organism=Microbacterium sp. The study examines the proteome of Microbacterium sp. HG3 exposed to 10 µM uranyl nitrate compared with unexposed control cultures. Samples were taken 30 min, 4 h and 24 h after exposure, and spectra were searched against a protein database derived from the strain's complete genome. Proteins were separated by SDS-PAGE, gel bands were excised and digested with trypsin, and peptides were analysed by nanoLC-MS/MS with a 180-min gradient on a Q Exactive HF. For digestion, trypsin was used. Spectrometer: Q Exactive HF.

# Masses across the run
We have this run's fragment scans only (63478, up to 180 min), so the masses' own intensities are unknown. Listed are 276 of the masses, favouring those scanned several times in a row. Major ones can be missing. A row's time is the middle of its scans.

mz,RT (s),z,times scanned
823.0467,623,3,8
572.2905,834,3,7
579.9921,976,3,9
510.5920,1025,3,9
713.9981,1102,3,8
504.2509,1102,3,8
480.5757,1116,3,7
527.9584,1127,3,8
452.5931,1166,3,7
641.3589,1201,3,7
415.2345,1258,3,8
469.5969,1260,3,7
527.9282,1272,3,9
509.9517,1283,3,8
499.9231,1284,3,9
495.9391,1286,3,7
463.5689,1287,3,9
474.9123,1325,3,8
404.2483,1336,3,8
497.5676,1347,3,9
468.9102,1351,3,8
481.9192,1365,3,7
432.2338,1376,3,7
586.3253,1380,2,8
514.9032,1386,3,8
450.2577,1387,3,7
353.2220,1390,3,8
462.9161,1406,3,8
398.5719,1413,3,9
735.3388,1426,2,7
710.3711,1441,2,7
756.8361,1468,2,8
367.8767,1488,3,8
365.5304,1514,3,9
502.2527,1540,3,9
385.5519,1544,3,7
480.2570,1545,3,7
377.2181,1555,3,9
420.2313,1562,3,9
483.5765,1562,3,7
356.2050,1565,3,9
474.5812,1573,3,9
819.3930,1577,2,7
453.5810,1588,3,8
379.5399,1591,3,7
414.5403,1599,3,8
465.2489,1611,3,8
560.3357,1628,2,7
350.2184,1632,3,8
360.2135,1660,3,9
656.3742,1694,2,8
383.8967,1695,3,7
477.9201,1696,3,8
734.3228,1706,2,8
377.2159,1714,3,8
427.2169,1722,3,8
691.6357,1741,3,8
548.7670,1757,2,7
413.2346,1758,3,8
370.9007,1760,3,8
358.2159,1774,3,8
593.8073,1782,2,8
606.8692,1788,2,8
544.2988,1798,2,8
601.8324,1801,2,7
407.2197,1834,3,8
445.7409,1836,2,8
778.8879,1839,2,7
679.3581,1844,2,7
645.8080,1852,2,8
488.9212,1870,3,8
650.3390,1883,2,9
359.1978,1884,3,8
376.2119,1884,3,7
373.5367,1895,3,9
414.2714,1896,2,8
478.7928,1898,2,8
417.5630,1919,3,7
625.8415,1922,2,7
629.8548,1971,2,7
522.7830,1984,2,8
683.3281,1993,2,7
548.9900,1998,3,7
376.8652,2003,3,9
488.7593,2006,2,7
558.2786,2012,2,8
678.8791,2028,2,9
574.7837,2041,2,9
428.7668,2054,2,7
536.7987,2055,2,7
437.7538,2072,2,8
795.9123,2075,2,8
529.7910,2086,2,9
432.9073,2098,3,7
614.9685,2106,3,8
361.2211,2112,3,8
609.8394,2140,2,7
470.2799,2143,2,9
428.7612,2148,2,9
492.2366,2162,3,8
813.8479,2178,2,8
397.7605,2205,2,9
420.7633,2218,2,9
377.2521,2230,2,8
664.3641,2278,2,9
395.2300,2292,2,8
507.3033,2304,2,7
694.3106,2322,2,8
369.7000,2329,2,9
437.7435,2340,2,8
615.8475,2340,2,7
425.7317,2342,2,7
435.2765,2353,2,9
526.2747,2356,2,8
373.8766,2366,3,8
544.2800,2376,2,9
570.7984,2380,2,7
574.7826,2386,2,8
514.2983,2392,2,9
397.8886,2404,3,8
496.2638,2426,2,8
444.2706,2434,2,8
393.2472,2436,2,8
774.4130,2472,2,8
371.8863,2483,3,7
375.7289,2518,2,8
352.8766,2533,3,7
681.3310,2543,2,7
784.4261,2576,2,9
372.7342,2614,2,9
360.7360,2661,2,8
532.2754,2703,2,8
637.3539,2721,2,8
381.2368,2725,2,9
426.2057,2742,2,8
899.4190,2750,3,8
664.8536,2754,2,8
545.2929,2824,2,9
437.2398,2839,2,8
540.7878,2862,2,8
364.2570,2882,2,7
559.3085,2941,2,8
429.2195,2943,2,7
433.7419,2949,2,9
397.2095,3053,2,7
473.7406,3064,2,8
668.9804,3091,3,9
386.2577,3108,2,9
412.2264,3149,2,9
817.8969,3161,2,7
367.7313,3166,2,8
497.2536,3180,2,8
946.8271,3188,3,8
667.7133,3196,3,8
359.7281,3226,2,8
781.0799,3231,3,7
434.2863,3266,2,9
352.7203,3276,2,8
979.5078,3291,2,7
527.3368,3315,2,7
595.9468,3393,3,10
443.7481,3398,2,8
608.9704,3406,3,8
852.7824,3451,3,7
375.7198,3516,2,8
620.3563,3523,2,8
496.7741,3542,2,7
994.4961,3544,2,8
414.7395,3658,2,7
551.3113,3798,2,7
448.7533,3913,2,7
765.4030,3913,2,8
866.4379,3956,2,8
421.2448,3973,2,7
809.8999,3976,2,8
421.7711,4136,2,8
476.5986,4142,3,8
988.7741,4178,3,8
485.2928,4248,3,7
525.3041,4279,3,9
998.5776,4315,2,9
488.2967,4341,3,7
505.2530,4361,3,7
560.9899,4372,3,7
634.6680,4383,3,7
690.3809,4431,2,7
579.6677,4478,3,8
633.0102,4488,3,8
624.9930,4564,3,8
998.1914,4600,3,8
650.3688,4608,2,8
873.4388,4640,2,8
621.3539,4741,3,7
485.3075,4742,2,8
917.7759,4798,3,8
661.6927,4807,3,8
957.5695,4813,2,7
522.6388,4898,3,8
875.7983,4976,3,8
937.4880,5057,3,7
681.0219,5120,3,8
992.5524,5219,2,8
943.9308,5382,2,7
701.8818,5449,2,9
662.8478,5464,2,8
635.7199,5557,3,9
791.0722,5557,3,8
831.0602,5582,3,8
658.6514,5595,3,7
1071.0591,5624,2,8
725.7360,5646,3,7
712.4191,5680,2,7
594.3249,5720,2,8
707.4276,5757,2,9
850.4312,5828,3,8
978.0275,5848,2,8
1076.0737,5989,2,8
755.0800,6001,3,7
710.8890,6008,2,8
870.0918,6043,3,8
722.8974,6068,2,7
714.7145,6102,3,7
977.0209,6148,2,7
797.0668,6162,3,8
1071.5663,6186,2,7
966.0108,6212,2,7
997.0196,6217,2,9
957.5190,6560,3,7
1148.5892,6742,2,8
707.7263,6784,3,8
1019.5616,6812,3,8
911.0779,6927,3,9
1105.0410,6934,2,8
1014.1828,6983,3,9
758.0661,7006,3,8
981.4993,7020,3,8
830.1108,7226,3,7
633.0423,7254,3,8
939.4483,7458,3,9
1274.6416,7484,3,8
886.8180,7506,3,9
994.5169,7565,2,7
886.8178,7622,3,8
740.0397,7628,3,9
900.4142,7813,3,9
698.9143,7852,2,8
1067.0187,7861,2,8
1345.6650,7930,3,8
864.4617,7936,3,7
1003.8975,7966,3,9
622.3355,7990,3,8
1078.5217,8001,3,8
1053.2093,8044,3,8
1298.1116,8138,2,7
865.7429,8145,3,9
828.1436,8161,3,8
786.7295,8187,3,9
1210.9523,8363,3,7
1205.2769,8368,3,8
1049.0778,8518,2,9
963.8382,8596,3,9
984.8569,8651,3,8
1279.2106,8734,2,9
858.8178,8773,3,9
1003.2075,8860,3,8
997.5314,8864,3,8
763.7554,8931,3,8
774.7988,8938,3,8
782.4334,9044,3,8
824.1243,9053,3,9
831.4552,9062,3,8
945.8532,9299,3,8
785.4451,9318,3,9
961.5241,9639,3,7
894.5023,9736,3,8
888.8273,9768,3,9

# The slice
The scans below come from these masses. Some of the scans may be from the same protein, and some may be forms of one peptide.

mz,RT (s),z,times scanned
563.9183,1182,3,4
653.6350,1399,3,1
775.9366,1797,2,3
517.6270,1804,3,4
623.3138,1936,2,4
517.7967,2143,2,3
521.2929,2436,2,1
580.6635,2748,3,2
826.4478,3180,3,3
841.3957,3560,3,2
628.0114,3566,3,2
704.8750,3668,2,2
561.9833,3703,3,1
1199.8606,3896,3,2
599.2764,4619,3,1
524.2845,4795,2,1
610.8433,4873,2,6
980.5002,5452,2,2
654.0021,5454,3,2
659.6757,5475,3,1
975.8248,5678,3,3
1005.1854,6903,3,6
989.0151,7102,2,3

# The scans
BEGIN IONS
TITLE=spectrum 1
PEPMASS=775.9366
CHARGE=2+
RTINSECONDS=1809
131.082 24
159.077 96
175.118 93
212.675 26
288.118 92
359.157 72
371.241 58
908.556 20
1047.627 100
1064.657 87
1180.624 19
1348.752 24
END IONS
Potential peptides:
1. SAEAQPEVIVRPVR (very likely)
From: GNAT family N-acetyltransferase (F6W70_01710, A0AAD3ZYN5, Microbacterium maritypicum)
Peaks accounted for:
* 1047.627 = y9-NH3
* 159.077 = b2
* 175.118 = y1
* 288.118 = b3
* 1064.657 = y9
* 359.157 = b4
* 371.241 = y3
* 131.082 = a2
* 1180.624 = b11

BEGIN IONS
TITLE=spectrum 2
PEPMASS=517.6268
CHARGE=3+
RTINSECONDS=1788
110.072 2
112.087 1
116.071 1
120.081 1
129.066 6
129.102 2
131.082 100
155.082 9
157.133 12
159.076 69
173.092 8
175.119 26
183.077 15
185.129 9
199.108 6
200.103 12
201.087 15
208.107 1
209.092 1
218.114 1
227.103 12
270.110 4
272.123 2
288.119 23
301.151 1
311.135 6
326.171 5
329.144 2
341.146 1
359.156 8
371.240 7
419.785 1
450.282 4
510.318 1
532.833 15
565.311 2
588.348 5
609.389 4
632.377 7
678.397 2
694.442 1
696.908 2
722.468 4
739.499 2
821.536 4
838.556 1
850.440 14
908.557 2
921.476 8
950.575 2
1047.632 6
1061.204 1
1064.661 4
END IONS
The same neutral mass as scan 1, at another charge and at about the same time. The peaks in common include that scan's b2, b3, b4, y1, y3 and y9.
Potential peptides:
1. SAEAQPEVIVRPVR (near certain)
From: GNAT family N-acetyltransferase (F6W70_01710, A0AAD3ZYN5, Microbacterium maritypicum)
Peaks accounted for:
* 131.082 = a2
* 159.076 = b2
* 175.119 = y1
* 288.119 = b3
* 201.087 = internal AE
* 183.077 = internal AE-H2O
* 532.833 = y9(2+)
* 227.103 = internal PE
* 200.103 = internal AQ
* 359.156 = b4
* 173.092 = internal AE-CO
* 371.240 = y3
* 632.377 = y11(2+)
* 199.108 = internal PE-CO
* 311.135 = internal EAQ-H2O
* 1047.632 = y9-NH3
* 326.171 = internal PEV
* 588.348 = y10-NH3(2+)
* 722.468 = y6-NH3
* 609.389 = y5-NH3
* 270.110 = b3-H2O
* 1064.661 = y9
* 821.536 = y7-NH3
* 696.908 = y12(2+)
* 739.499 = y6
* 272.123 = internal AEA
* 329.144 = internal EAQ
* 950.575 = y8-NH3
* 209.092 = internal PE-H2O
* 838.556 = y7
* 419.785 = y7(2+)
* 341.146 = b4-H2O
* 510.318 = y4-NH3
* 112.087 = imm R-NH3

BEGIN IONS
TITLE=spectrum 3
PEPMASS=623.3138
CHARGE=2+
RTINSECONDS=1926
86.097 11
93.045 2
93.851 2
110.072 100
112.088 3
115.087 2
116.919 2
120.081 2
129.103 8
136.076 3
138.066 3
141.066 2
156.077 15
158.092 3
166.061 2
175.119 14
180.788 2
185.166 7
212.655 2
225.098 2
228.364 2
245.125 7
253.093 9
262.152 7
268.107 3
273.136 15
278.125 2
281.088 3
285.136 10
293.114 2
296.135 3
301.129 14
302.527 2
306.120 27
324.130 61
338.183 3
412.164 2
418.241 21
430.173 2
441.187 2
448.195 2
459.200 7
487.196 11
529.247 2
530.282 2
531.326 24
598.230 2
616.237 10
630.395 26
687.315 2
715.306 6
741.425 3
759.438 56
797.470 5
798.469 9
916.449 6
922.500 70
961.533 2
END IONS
Potential peptides:
1. ADHYEVLGVSR (near certain)
From: Molecular chaperone DnaJ (dnaJ, A0ACD4BAN5, Microbacterium maritypicum)
Peaks accounted for:
* 110.072 = imm H
* 922.500 = y8
* 324.130 = b3
* 759.438 = y7
* 306.120 = b3-H2O
* 630.395 = y6
* 531.326 = y5
* 418.241 = y4
* 273.136 = internal HY-CO
* 175.119 = y1
* 301.129 = internal HY
* 86.097 = imm L/I
* 487.196 = b4
* 616.237 = b5
* 253.093 = internal DH
* 245.125 = y2-NH3
* 459.200 = a4
* 262.152 = y2
* 715.306 = b6
* 741.425 = y7-H2O
* 158.092 = y1-NH3
* 112.088 = imm R-NH3
* 296.135 = a3
* 136.076 = imm Y
* 530.282 = y9(2+)
* 293.114 = internal YE
* 412.164 = internal HYE-H2O
* 598.230 = b5-H2O
* 430.173 = internal HYE
* 225.098 = internal DH-CO
* 687.315 = a6

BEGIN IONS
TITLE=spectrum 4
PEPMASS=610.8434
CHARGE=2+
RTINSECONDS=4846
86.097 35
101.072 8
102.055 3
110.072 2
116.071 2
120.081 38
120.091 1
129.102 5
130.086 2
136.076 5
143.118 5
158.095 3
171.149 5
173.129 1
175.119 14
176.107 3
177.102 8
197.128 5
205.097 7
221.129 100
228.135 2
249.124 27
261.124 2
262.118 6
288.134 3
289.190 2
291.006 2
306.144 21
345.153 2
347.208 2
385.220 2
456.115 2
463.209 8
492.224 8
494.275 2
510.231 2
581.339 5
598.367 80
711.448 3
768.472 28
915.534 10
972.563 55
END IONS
Potential peptides:
1. TFGFGIPVVQR (near certain)
From: RNA helicase (F6W70_05590, A0AAD3X5I7, Microbacterium maritypicum)
Peaks accounted for:
* 221.129 = a2
* 598.367 = y5
* 972.563 = y9
* 120.081 = imm F
* 86.097 = imm L/I
* 768.472 = y7
* 249.124 = b2
* 306.144 = b3
* 175.119 = y1
* 915.534 = y8
* 177.102 = internal FG-CO
* 492.224 = b5-H2O
* 101.072 = imm Q
* 205.097 = internal FG
* 262.118 = internal GFG
* 581.339 = y5-NH3
* 197.128 = internal PV
* 711.448 = y6
* 158.095 = y1-NH3
* 288.134 = b3-H2O
* 228.135 = internal VQ
* 510.231 = b5
* 385.220 = y3-NH3

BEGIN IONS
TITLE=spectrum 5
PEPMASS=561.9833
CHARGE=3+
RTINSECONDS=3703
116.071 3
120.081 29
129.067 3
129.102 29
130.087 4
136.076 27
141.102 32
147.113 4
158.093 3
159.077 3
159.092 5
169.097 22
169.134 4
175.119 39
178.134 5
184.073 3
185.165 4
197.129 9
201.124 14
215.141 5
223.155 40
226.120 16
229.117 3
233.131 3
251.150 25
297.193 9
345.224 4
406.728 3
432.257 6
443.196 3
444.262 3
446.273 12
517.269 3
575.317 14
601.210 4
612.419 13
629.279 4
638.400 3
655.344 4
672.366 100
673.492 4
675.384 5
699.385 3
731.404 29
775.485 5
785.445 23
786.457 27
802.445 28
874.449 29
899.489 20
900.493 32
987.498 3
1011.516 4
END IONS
Potential peptides:
1. RTVSLDIPAGVETGLR (near certain)
From: Molecular chaperone DnaJ (dnaJ, A0ACD4BAN5, Microbacterium maritypicum)
Peaks accounted for:
* 672.366 = b6
* 175.119 = y1
* 731.404 = y7
* 802.445 = y8
* 785.445 = b7
* 899.489 = y9
* 226.120 = internal PAG
* 575.317 = y5
* 446.273 = y4
* 345.224 = y3
* 655.344 = b6-NH3
* 158.093 = y1-NH3
* 444.262 = b4

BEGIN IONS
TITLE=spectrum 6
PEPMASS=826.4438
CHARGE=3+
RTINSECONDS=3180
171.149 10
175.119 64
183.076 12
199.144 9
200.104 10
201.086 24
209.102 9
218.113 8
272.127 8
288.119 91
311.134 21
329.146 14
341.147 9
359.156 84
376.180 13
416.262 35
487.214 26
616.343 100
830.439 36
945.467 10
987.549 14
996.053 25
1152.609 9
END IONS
Against scan 1, this peptide measures about 926.45 Da heavier. Shared peaks include scan 1's b3, b4 and y1.
Potential peptides:
1. SAEAQPEVIVRPVRDVDAEALGR (very likely)
From: GNAT family N-acetyltransferase (F6W70_01710, A0AAD3ZYN5, Microbacterium maritypicum)
Peaks accounted for:
* 616.343 = y6
* 288.119 = b3
* 359.156 = b4
* 175.119 = y1
* 830.439 = y8
* 416.262 = y4
* 487.214 = b5
* 996.053 = y18(2+)
* 201.086 = internal AE
* 311.134 = internal EAQ-H2O
* 987.549 = y18-NH3(2+)
* 329.146 = internal EAQ
* 183.076 = internal AE-H2O
* 200.104 = internal AQ
* 945.467 = y9
* 341.147 = b4-H2O

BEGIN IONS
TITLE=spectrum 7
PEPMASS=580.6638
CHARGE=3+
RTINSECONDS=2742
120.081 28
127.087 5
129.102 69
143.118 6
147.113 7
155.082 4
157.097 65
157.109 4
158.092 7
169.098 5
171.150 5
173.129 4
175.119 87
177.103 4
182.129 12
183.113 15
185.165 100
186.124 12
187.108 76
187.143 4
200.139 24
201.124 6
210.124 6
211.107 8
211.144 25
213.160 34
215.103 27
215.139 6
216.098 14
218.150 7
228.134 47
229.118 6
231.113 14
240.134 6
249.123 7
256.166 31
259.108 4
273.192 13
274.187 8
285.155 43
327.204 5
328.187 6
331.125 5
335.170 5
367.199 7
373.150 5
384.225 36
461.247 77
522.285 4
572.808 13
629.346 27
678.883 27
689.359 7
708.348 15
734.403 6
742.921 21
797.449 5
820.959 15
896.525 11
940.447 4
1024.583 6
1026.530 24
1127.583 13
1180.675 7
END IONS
Potential peptides:
1. VGVQVLTPTRLDSAQR (near certain)
From: Molecular chaperone DnaJ (dnaJ, A0ACD4BAN5, Microbacterium maritypicum)
Peaks accounted for:
* 185.165 = internal VL-CO
* 175.119 = y1
* 461.247 = y4
* 129.102 = a2
* 157.097 = b2
* 228.134 = internal VQ
* 285.155 = internal GVQ
* 384.225 = b4
* 213.160 = internal VL
* 256.166 = b3
* 629.346 = y11(2+)
* 678.883 = y12(2+)
* 200.139 = internal VQ-CO
* 1026.530 = y9-NH3
* 820.959 = y15(2+)
* 572.808 = y10(2+)
* 1127.583 = y10-NH3
* 158.092 = y1-NH3
* 367.199 = b4-NH3
* 689.359 = y6
* 734.403 = y13-NH3(2+)
* 215.139 = internal LT
* 201.124 = internal LD-CO
* 229.118 = internal LD
* 327.204 = internal VQV
* 522.285 = y9(2+)
* 157.109 = y1-H2O
* 187.143 = internal LT-CO

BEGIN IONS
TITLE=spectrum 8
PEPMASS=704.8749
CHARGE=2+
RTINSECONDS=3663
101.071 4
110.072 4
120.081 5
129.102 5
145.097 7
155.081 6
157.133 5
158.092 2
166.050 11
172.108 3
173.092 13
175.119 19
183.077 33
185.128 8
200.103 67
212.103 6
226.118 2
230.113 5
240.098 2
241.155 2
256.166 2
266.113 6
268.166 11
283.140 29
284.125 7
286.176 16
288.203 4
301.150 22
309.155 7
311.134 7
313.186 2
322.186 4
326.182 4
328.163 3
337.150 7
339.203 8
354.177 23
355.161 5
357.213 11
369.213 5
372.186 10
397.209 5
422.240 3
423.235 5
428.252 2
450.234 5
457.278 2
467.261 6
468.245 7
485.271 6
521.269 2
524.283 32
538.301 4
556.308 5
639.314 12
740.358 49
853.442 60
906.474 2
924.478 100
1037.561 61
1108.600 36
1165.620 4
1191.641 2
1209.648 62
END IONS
Potential peptides:
1. AQTALAITDTTFR (near certain)
Peaks accounted for:
* 924.478 = y8
* 200.103 = b2
* 1209.648 = y11
* 1037.561 = y9
* 853.442 = y7
* 740.358 = y6
* 1108.600 = y10
* 183.077 = b2-NH3
* 524.283 = y4
* 283.140 = b3-H2O
* 354.177 = b4-H2O
* 301.150 = b3
* 175.119 = y1
* 286.176 = internal TAL
* 173.092 = internal TA
* 639.314 = y5
* 357.213 = internal TALA
* 268.166 = internal TAL-H2O
* 372.186 = b4
* 185.128 = internal AL
* 284.125 = b3-NH3
* 145.097 = internal TA-CO
* 468.245 = b5-NH3
* 485.271 = b5
* 212.103 = internal QT-H2O
* 467.261 = b5-H2O
* 155.081 = internal TA-H2O
* 230.113 = internal QT
* 157.133 = internal AL-CO
* 120.081 = imm F
* 423.235 = y3
* 355.161 = b4-NH3
* 556.308 = b6
* 538.301 = b6-H2O
* 101.071 = imm Q
* 322.186 = y2
* 172.108 = a2
* 256.166 = internal ALA
* 457.278 = a5
* 1191.641 = y11-H2O
* 158.092 = y1-NH3
* 906.474 = y8-H2O

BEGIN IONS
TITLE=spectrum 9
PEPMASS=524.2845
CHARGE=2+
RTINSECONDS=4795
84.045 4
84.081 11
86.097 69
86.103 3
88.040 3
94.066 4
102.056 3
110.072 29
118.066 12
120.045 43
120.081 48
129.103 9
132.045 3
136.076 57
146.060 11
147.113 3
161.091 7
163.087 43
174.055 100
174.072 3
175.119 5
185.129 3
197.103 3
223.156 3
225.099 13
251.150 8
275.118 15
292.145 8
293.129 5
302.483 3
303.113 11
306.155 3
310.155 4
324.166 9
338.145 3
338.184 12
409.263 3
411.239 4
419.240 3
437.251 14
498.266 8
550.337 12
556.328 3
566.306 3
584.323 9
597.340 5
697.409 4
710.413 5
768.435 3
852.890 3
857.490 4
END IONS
Potential peptides: no reliable match

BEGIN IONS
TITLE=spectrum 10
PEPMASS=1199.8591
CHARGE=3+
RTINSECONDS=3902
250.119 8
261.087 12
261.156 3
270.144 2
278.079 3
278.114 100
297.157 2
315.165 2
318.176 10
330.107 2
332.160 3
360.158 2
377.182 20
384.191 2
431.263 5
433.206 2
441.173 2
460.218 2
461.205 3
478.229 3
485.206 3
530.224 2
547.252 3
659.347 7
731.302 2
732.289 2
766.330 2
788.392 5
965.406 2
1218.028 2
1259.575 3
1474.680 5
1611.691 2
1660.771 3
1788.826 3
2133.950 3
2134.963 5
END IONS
Potential peptides:
1. YNVTSNSSFYSVDSEEGAWNTGREEEGGNLGNK (very likely)
Peaks accounted for:
* 278.114 = b2
* 377.182 = b3
* 261.087 = b2-NH3
* 318.176 = y3
* 250.119 = a2
* 659.347 = y7
* 2134.963 = y20 13C
* 788.392 = y8
* 431.263 = y4
* 1474.680 = y14
* 478.229 = b4
* 2133.950 = y20
* 547.252 = b5-H2O
* 1660.771 = y15
* 461.205 = b4-NH3
* 1788.826 = y17
* 485.206 = internal SSFY
* 261.156 = y2
* 315.165 = internal NVT
* 1218.028 = y23(2+)
* 360.158 = b3-NH3
* 766.330 = b7
* 297.157 = internal NVT-H2O
* 460.218 = b4-H2O

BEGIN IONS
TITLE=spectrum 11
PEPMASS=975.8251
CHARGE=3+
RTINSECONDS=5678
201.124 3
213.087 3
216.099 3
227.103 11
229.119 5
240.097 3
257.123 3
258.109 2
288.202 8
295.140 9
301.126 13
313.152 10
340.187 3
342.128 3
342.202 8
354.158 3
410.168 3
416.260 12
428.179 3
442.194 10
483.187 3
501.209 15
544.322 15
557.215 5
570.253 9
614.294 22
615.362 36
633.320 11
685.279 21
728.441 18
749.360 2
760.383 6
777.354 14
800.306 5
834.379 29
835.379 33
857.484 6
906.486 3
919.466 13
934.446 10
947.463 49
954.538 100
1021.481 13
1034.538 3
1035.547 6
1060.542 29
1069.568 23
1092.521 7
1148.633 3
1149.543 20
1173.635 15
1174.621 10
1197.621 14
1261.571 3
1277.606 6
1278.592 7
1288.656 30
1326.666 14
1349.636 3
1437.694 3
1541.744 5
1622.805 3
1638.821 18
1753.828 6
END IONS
Potential peptides:
1. EVWQLHLGAIDTLTAQGASVSDSEIER (very likely)
Peaks accounted for:
* 835.379 = y7
* 1149.543 = y11
* 1021.481 = y9
* 633.320 = y5
* 934.446 = y8
* 1092.521 = y10
* 1277.606 = y12
* 229.119 = b2
* 201.124 = a2
* 1034.538 = b9
* 906.486 = b7
Probably mixed in: HYAEIYGILLDPSQEQDPEIAQQLR, charge 3, m/z 976.16; its peaks: y2 288.202, y3 416.260, b4 501.209, y4 544.322, b5 614.294, y5 615.362, y6 728.441, b6 777.354, b7 834.379, y7 857.484, b8 947.463, y8 954.538, b9 1060.542, y9 1069.568, b10 1173.635, y10 1197.621, b11 1288.656, y11 1326.666, y14 1638.821, y15 1753.828

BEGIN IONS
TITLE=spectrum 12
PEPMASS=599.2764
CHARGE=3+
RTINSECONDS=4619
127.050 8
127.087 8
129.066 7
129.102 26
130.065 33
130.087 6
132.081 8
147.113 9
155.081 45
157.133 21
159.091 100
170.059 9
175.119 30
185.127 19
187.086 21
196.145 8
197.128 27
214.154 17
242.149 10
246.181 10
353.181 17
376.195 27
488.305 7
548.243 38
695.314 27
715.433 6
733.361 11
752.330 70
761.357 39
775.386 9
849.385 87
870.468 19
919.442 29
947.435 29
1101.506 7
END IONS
Potential peptides:
1. GDDGRFLWPGFGDNSR (very likely)
Peaks accounted for:
* 159.091 = imm W
* 849.385 = y8
* 752.330 = y7
* 155.081 = internal PG
* 761.357 = b7
* 548.243 = y5
* 175.119 = y1
* 919.442 = a8
* 947.435 = b8
* 695.314 = y6
* 376.195 = y3
* 733.361 = a7
* 127.087 = internal PG-CO
* 1101.506 = b10

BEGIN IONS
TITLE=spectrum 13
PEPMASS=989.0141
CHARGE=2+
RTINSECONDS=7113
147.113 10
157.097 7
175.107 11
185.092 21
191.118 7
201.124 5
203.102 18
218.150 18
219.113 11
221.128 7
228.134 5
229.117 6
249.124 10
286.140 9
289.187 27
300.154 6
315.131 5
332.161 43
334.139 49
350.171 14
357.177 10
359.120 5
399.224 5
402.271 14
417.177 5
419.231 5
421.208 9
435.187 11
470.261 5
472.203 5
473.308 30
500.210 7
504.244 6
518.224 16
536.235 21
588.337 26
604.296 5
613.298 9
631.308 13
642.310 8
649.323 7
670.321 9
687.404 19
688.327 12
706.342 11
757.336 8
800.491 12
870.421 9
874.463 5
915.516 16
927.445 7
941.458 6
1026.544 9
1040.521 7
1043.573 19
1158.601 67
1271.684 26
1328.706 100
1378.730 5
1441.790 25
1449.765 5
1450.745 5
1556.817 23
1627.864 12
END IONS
Potential peptides:
1. TTFADLGIDQDIVDALAAK (near certain)
From: RNA helicase (F6W70_05590, A0AAD3X5I7, Microbacterium maritypicum)
Peaks accounted for:
* 1328.706 = y13
* 1158.601 = y11
* 334.139 = internal FAD
* 332.161 = b3-H2O
* 473.308 = y5
* 289.187 = y3
* 1271.684 = y12
* 588.337 = y6
* 1441.790 = y14
* 1556.817 = y15
* 536.235 = b5
* 185.092 = b2-H2O
* 687.404 = y7
* 1043.573 = y10
* 203.102 = b2
* 218.150 = y2
* 915.516 = y9
* 518.224 = b5-H2O
* 402.271 = y4
* 350.171 = b3
* 631.308 = b6-H2O
* 800.491 = y8
* 1627.864 = y16
* 688.327 = b7-H2O
* 219.113 = internal FA
* 706.342 = b7
* 175.107 = a2
* 435.187 = internal TFAD
* 249.124 = internal TF
* 147.113 = y1
* 357.177 = internal IDQ
* 1026.544 = y10-NH3
* 286.140 = internal DLG
* 421.208 = b4
* 221.128 = internal TF-CO
* 191.118 = internal FA-CO
* 649.323 = b6
* 229.117 = internal DL
* 300.154 = internal ADL
* 399.224 = internal DLGI
* 201.124 = y2-NH3
* 472.203 = internal IDQD
* 359.120 = internal DQD

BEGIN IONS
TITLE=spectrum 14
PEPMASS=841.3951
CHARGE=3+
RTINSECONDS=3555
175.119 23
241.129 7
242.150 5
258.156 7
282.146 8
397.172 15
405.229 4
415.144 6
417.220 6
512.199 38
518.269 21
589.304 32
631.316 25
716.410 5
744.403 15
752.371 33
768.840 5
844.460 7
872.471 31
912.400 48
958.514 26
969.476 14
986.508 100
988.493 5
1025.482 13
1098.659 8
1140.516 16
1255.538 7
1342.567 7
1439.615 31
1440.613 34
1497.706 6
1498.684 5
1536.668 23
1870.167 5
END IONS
Potential peptides:
1. TRFPELQNPPSDDIC(cam)YATQNR (near certain)
Peaks accounted for:
* 986.508 = b8
* 912.400 = y7
* 512.199 = internal PPSDD
* 1440.613 = y12 13C
* 752.371 = y6
* 589.304 = y5
* 1439.615 = y12
* 872.471 = b7
* 958.514 = a8
* 631.316 = b5
* 1536.668 = y13
* 175.119 = y1
* 518.269 = y4
* 1140.516 = y9
* 397.172 = internal PPSD
* 744.403 = b6
* 969.476 = b8-NH3
* 1025.482 = y8
* 282.146 = internal PPS
* 1342.567 = y11
* 241.129 = b2-NH3
* 258.156 = b2
* 1255.538 = y10
* 417.220 = y3
* 415.144 = internal PSDD
* 1497.706 = b13
* 716.410 = a6
* 768.840 = y13(2+)
* 242.150 = internal LQ
* 405.229 = b3

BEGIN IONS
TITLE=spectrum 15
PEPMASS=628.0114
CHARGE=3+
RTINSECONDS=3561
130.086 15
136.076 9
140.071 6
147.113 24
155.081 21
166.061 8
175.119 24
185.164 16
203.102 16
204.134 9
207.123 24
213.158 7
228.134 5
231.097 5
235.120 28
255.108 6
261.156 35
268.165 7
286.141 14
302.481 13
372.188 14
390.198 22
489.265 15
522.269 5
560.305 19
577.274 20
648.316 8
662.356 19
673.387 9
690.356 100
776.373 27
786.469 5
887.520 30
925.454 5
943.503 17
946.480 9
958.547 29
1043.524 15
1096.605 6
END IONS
Potential peptides:
1. DRFASIPHATLIAVEGGK (near certain)
Peaks accounted for:
* 690.356 = b6
* 261.156 = y3
* 887.520 = y9
* 958.547 = y10
* 235.120 = internal PH
* 147.113 = y1
* 207.123 = internal PH-CO
* 390.198 = y4
* 577.274 = b5
* 662.356 = a6
* 560.305 = y6
* 489.265 = y5
* 130.086 = y1-NH3
* 286.141 = internal VEG
* 372.188 = y4-H2O
* 204.134 = y2
* 673.387 = y7
* 255.108 = b2-NH3
* 786.469 = y8

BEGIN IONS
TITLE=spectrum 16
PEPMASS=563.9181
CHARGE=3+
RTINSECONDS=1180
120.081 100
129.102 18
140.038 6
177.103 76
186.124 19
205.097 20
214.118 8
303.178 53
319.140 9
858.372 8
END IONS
Potential peptides:
1. GFNVGGVHGDM(ox)GQDQR (toss-up)
From: RNA helicase (F6W70_05590, A0AAD3X5I7, Microbacterium maritypicum), if the peptide is right
Peaks accounted for:
* 120.081 = imm F
* 177.103 = a2
* 303.178 = y2
* 205.097 = b2
* 186.124 = internal NV-CO
* 319.140 = b3
* 858.372 = y8-CH4SO
* 214.118 = internal NV

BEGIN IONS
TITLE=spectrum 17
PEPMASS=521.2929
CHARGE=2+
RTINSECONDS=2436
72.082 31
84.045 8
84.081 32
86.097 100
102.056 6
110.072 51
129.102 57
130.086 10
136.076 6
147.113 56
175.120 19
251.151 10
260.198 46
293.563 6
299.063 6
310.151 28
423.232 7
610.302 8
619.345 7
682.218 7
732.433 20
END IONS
Potential peptides:
1. ATHLMIDLK (near certain)
Peaks accounted for:
* 86.097 = imm L/I
* 129.102 = y1-H2O
* 147.113 = y1
* 110.072 = imm H
* 260.198 = y2
* 84.081 = imm K-NH3
* 310.151 = b3
* 732.433 = y6
* 130.086 = y1-NH3
* 251.151 = internal HL
* 619.345 = y5
* 423.232 = b4

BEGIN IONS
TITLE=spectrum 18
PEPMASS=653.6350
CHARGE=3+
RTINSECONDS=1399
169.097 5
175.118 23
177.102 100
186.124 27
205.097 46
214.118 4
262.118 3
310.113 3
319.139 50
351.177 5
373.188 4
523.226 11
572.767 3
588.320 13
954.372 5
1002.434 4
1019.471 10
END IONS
Potential peptides:
1. GFNVGGVHGDMGQDQRER (very likely)
From: RNA helicase (F6W70_05590, A0AAD3X5I7, Microbacterium maritypicum)
Peaks accounted for:
* 177.102 = a2
* 319.139 = b3
* 205.097 = b2
* 186.124 = internal NV-CO
* 175.118 = y1
* 588.320 = y4
* 1019.471 = y8
* 351.177 = internal GGVH
* 214.118 = internal NV
* 1002.434 = y8-NH3
* 262.118 = internal FN
* 310.113 = internal HGD

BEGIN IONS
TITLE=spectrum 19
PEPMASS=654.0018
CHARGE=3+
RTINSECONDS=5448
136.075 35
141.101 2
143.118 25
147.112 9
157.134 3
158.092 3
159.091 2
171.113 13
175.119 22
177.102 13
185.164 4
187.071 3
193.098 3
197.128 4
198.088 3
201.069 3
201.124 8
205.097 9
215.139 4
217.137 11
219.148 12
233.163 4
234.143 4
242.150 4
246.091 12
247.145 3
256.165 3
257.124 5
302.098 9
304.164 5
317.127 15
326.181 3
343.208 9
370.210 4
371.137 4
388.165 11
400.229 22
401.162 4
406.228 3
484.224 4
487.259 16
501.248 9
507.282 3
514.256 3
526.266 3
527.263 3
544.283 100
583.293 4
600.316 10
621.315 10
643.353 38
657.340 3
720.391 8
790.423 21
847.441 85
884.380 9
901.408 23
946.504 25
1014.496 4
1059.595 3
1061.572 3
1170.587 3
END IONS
Potential peptides:
1. MNAALVDGEIVGFVGSGPAR (near certain)
From: GNAT family N-acetyltransferase (F6W70_01710, A0AAD3ZYN5, Microbacterium maritypicum)
Peaks accounted for:
* 544.283 = y6
* 847.441 = y9
* 643.353 = y7
* 946.504 = y10
* 901.408 = b9
* 400.229 = y4
* 175.119 = y1
* 790.423 = y8
* 487.259 = y5
* 317.127 = b3
* 177.102 = internal GF-CO
* 246.091 = b2
* 219.148 = internal FV-CO
* 388.165 = b4
* 600.316 = b6
* 205.097 = internal GF
* 302.098 = internal DGE
* 343.208 = y3
* 501.248 = b5
* 884.380 = b9-NH3
* 257.124 = internal NAA
* 304.164 = internal VGF
* 371.137 = b4-NH3
* 583.293 = b6-NH3
* 370.210 = internal NAAL
* 1014.496 = b10
* 484.224 = b5-NH3
* 187.071 = internal GE
* 256.165 = internal AAL
* 527.263 = y6-NH3
* 247.145 = internal FV
* 1059.595 = y11
* 158.092 = y1-NH3
* 1170.587 = b12
* 526.266 = y6-H2O
* 326.181 = y3-NH3

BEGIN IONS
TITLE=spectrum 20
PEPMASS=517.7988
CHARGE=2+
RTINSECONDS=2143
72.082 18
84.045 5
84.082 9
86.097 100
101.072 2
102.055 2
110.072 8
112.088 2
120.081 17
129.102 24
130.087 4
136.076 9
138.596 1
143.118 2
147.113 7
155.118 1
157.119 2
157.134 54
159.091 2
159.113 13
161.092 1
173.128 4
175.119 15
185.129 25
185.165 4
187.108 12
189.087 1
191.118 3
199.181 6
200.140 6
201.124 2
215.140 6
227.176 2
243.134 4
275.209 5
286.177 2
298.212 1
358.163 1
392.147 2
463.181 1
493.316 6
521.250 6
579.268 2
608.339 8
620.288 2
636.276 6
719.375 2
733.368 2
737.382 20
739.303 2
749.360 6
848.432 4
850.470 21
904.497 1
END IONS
Potential peptides:
1. ALIEDFAKK (near certain)
From: Molecular chaperone DnaJ (dnaJ, A0ACD4BAN5, Microbacterium maritypicum)
Peaks accounted for:
* 86.097 = imm L/I
* 157.134 = a2
* 185.129 = b2
* 129.102 = y1-H2O
* 850.470 = y7
* 737.382 = y6
* 120.081 = imm F
* 84.082 = imm K-NH3
* 608.339 = y5
* 147.113 = y1
* 200.140 = internal AK
* 493.316 = y4
* 215.140 = internal IE-CO
* 199.181 = internal LI-CO
* 275.209 = y2
* 84.045 = imm E-H2O
* 243.134 = internal IE
* 130.087 = y1-NH3
* 719.375 = y6-H2O
* 227.176 = internal LI
* 102.055 = imm E
* 392.147 = internal EDF
* 463.181 = internal EDFA
* 358.163 = internal IED
* 298.212 = b3

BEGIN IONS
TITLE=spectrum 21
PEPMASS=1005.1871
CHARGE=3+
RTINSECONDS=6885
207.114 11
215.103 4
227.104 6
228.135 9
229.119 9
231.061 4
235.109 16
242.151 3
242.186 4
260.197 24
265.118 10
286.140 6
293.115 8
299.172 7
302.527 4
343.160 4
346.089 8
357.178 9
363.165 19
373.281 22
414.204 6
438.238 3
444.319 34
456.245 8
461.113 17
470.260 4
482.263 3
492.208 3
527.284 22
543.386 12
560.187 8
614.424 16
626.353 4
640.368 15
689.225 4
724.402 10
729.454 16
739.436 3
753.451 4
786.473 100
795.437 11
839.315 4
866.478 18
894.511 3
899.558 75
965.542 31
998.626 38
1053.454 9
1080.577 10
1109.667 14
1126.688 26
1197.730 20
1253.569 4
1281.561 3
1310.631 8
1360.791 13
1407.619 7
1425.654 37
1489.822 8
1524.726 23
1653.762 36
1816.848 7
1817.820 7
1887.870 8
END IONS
Potential peptides:
1. ATSITLHAAVDDDDVEYAQVLGDAVALIK (near certain)
Peaks accounted for:
* 786.473 = y8
* 899.558 = y9
* 998.626 = y10
* 1425.654 = b14
* 1653.762 = b16
* 444.319 = y4
* 965.542 = b10
* 1126.688 = y11
* 260.197 = y2
* 1524.726 = b15
* 373.281 = y3
* 1197.730 = y12
* 363.165 = internal YAQ
* 866.478 = b9
* 461.113 = internal DDDD
* 614.424 = y6
* 235.109 = internal YA
* 729.454 = y7
* 1109.667 = y11-NH3
* 1360.791 = y13
* 543.386 = y5
* 207.114 = internal YA-CO
* 795.437 = b8
* 1080.577 = b11
* 265.118 = internal EY-CO
* 724.402 = b7
* 357.178 = internal AAVD
* 229.119 = internal VE
* 228.135 = internal QV
* 293.115 = internal EY
* 1489.822 = y14
* 1887.870 = b18
* 1310.631 = b13
* 346.089 = internal DDD
* 456.245 = b5-H2O
* 299.172 = internal AQV
* 1816.848 = b17
* 286.140 = internal AVD
* 215.103 = internal VD
* 343.160 = internal GDAV
* 231.061 = internal DD
* 242.186 = y2-H2O
* 242.151 = internal AAV
* 492.208 = internal EYAQ

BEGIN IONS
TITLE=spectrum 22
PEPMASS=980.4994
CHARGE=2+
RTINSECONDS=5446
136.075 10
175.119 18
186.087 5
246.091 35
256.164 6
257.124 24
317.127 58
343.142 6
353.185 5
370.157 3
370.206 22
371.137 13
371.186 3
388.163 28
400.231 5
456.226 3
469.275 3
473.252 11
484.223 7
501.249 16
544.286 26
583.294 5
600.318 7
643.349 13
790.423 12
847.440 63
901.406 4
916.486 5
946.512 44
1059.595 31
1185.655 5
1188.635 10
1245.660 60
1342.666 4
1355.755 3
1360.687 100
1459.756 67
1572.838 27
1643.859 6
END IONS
Same neutral mass as scan 19, in a different charge state and at about the same time. Shared peaks include that scan's y1, y4, y6, y7, y8, y9, y10 and y11.
Potential peptides:
1. MNAALVDGEIVGFVGSGPAR (near certain)
From: GNAT family N-acetyltransferase (F6W70_01710, A0AAD3ZYN5, Microbacterium maritypicum)
Peaks accounted for:
* 1360.687 = y14
* 1459.756 = y15
* 847.440 = y9
* 1245.660 = y13
* 317.127 = b3
* 946.512 = y10
* 246.091 = b2
* 1059.595 = y11
* 388.163 = b4
* 1572.838 = y16
* 544.286 = y6
* 257.124 = internal NAA
* 370.206 = internal NAAL
* 175.119 = y1
* 501.249 = b5
* 643.349 = y7
* 371.137 = b4-NH3
* 790.423 = y8
* 473.252 = a5
* 1188.635 = y12
* 484.223 = b5-NH3
* 600.318 = b6
* 1643.859 = y17
* 256.164 = internal AAL
* 186.087 = internal NA
* 400.231 = y4
* 583.294 = b6-NH3
* 901.406 = b9
* 1342.666 = y14-H2O
* 370.157 = b4-H2O

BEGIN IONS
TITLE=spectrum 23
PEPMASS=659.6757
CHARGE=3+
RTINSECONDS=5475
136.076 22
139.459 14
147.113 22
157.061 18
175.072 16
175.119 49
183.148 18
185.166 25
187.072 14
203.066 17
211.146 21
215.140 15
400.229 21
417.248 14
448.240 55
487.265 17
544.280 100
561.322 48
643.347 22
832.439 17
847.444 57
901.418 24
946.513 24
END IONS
Potential peptides:
1. M(ox)NAALVDGEIVGFVGSGPAR selected as M+1 (very likely)
From: GNAT family N-acetyltransferase (F6W70_01710, A0AAD3ZYN5, Microbacterium maritypicum)
Peaks accounted for:
* 544.280 = y6
* 847.444 = y9
* 175.119 = y1
* 946.513 = y10
* 643.347 = y7
* 400.229 = y4
* 487.265 = y5
* 187.072 = internal GE
* 417.248 = internal IVGF

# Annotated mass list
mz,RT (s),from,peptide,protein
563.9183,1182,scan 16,GFNVGGVHGDM(ox)GQDQR (uncertain),"RNA helicase (A0AAD3X5I7), if the peptide is right"
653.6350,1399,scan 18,GFNVGGVHGDMGQDQRER,RNA helicase (A0AAD3X5I7)
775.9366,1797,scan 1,SAEAQPEVIVRPVR,GNAT family N-acetyltransferase (A0AAD3ZYN5)
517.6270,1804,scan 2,SAEAQPEVIVRPVR,GNAT family N-acetyltransferase (A0AAD3ZYN5)
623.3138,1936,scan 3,ADHYEVLGVSR,dnaJ
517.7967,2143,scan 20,ALIEDFAKK,dnaJ
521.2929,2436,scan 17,ATHLMIDLK,-
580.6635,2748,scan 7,VGVQVLTPTRLDSAQR,dnaJ
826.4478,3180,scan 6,SAEAQPEVIVRPVRDVDAEALGR,GNAT family N-acetyltransferase (A0AAD3ZYN5)
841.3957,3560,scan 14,TRFPELQNPPSDDIC(cam)YATQNR,-
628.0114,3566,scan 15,DRFASIPHATLIAVEGGK,-
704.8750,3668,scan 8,AQTALAITDTTFR,-
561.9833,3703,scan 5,RTVSLDIPAGVETGLR,dnaJ
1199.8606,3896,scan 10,YNVTSNSSFYSVDSEEGAWNTGREEEGGNLGNK,-
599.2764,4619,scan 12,GDDGRFLWPGFGDNSR,-
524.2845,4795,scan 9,unknown,-
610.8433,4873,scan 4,TFGFGIPVVQR,RNA helicase (A0AAD3X5I7)
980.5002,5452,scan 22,MNAALVDGEIVGFVGSGPAR,GNAT family N-acetyltransferase (A0AAD3ZYN5)
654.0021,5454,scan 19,MNAALVDGEIVGFVGSGPAR,GNAT family N-acetyltransferase (A0AAD3ZYN5)
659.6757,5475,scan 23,M(ox)NAALVDGEIVGFVGSGPAR selected as M+1,GNAT family N-acetyltransferase (A0AAD3ZYN5)
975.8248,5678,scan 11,EVWQLHLGAIDTLTAQGASVSDSEIER,-
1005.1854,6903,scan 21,ATSITLHAAVDDDDVEYAQVLGDAVALIK,-
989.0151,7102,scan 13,TTFADLGIDQDIVDALAAK,RNA helicase (A0AAD3X5I7)

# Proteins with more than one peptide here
- Scans 1, 2, 6, 19, 22 and 23: 3 peptides of GNAT family N-acetyltransferase (F6W70_01710, A0AAD3ZYN5, Microbacterium maritypicum). These scans cover residues 31-53 and 96-115 of its 198 residues.
- Scans 3, 5, 7 and 20: 4 peptides of Molecular chaperone DnaJ (dnaJ, A0ACD4BAN5, Microbacterium maritypicum). These scans cover residues 2-12, 208-223 and 321-345 of its 371 residues.
- Scans 4, 13 and 18: 3 peptides of RNA helicase (F6W70_05590, A0AAD3X5I7, Microbacterium maritypicum). These scans cover residues 2-20, 53-63 and 267-284 of its 506 residues. Scan 16 may belong here too.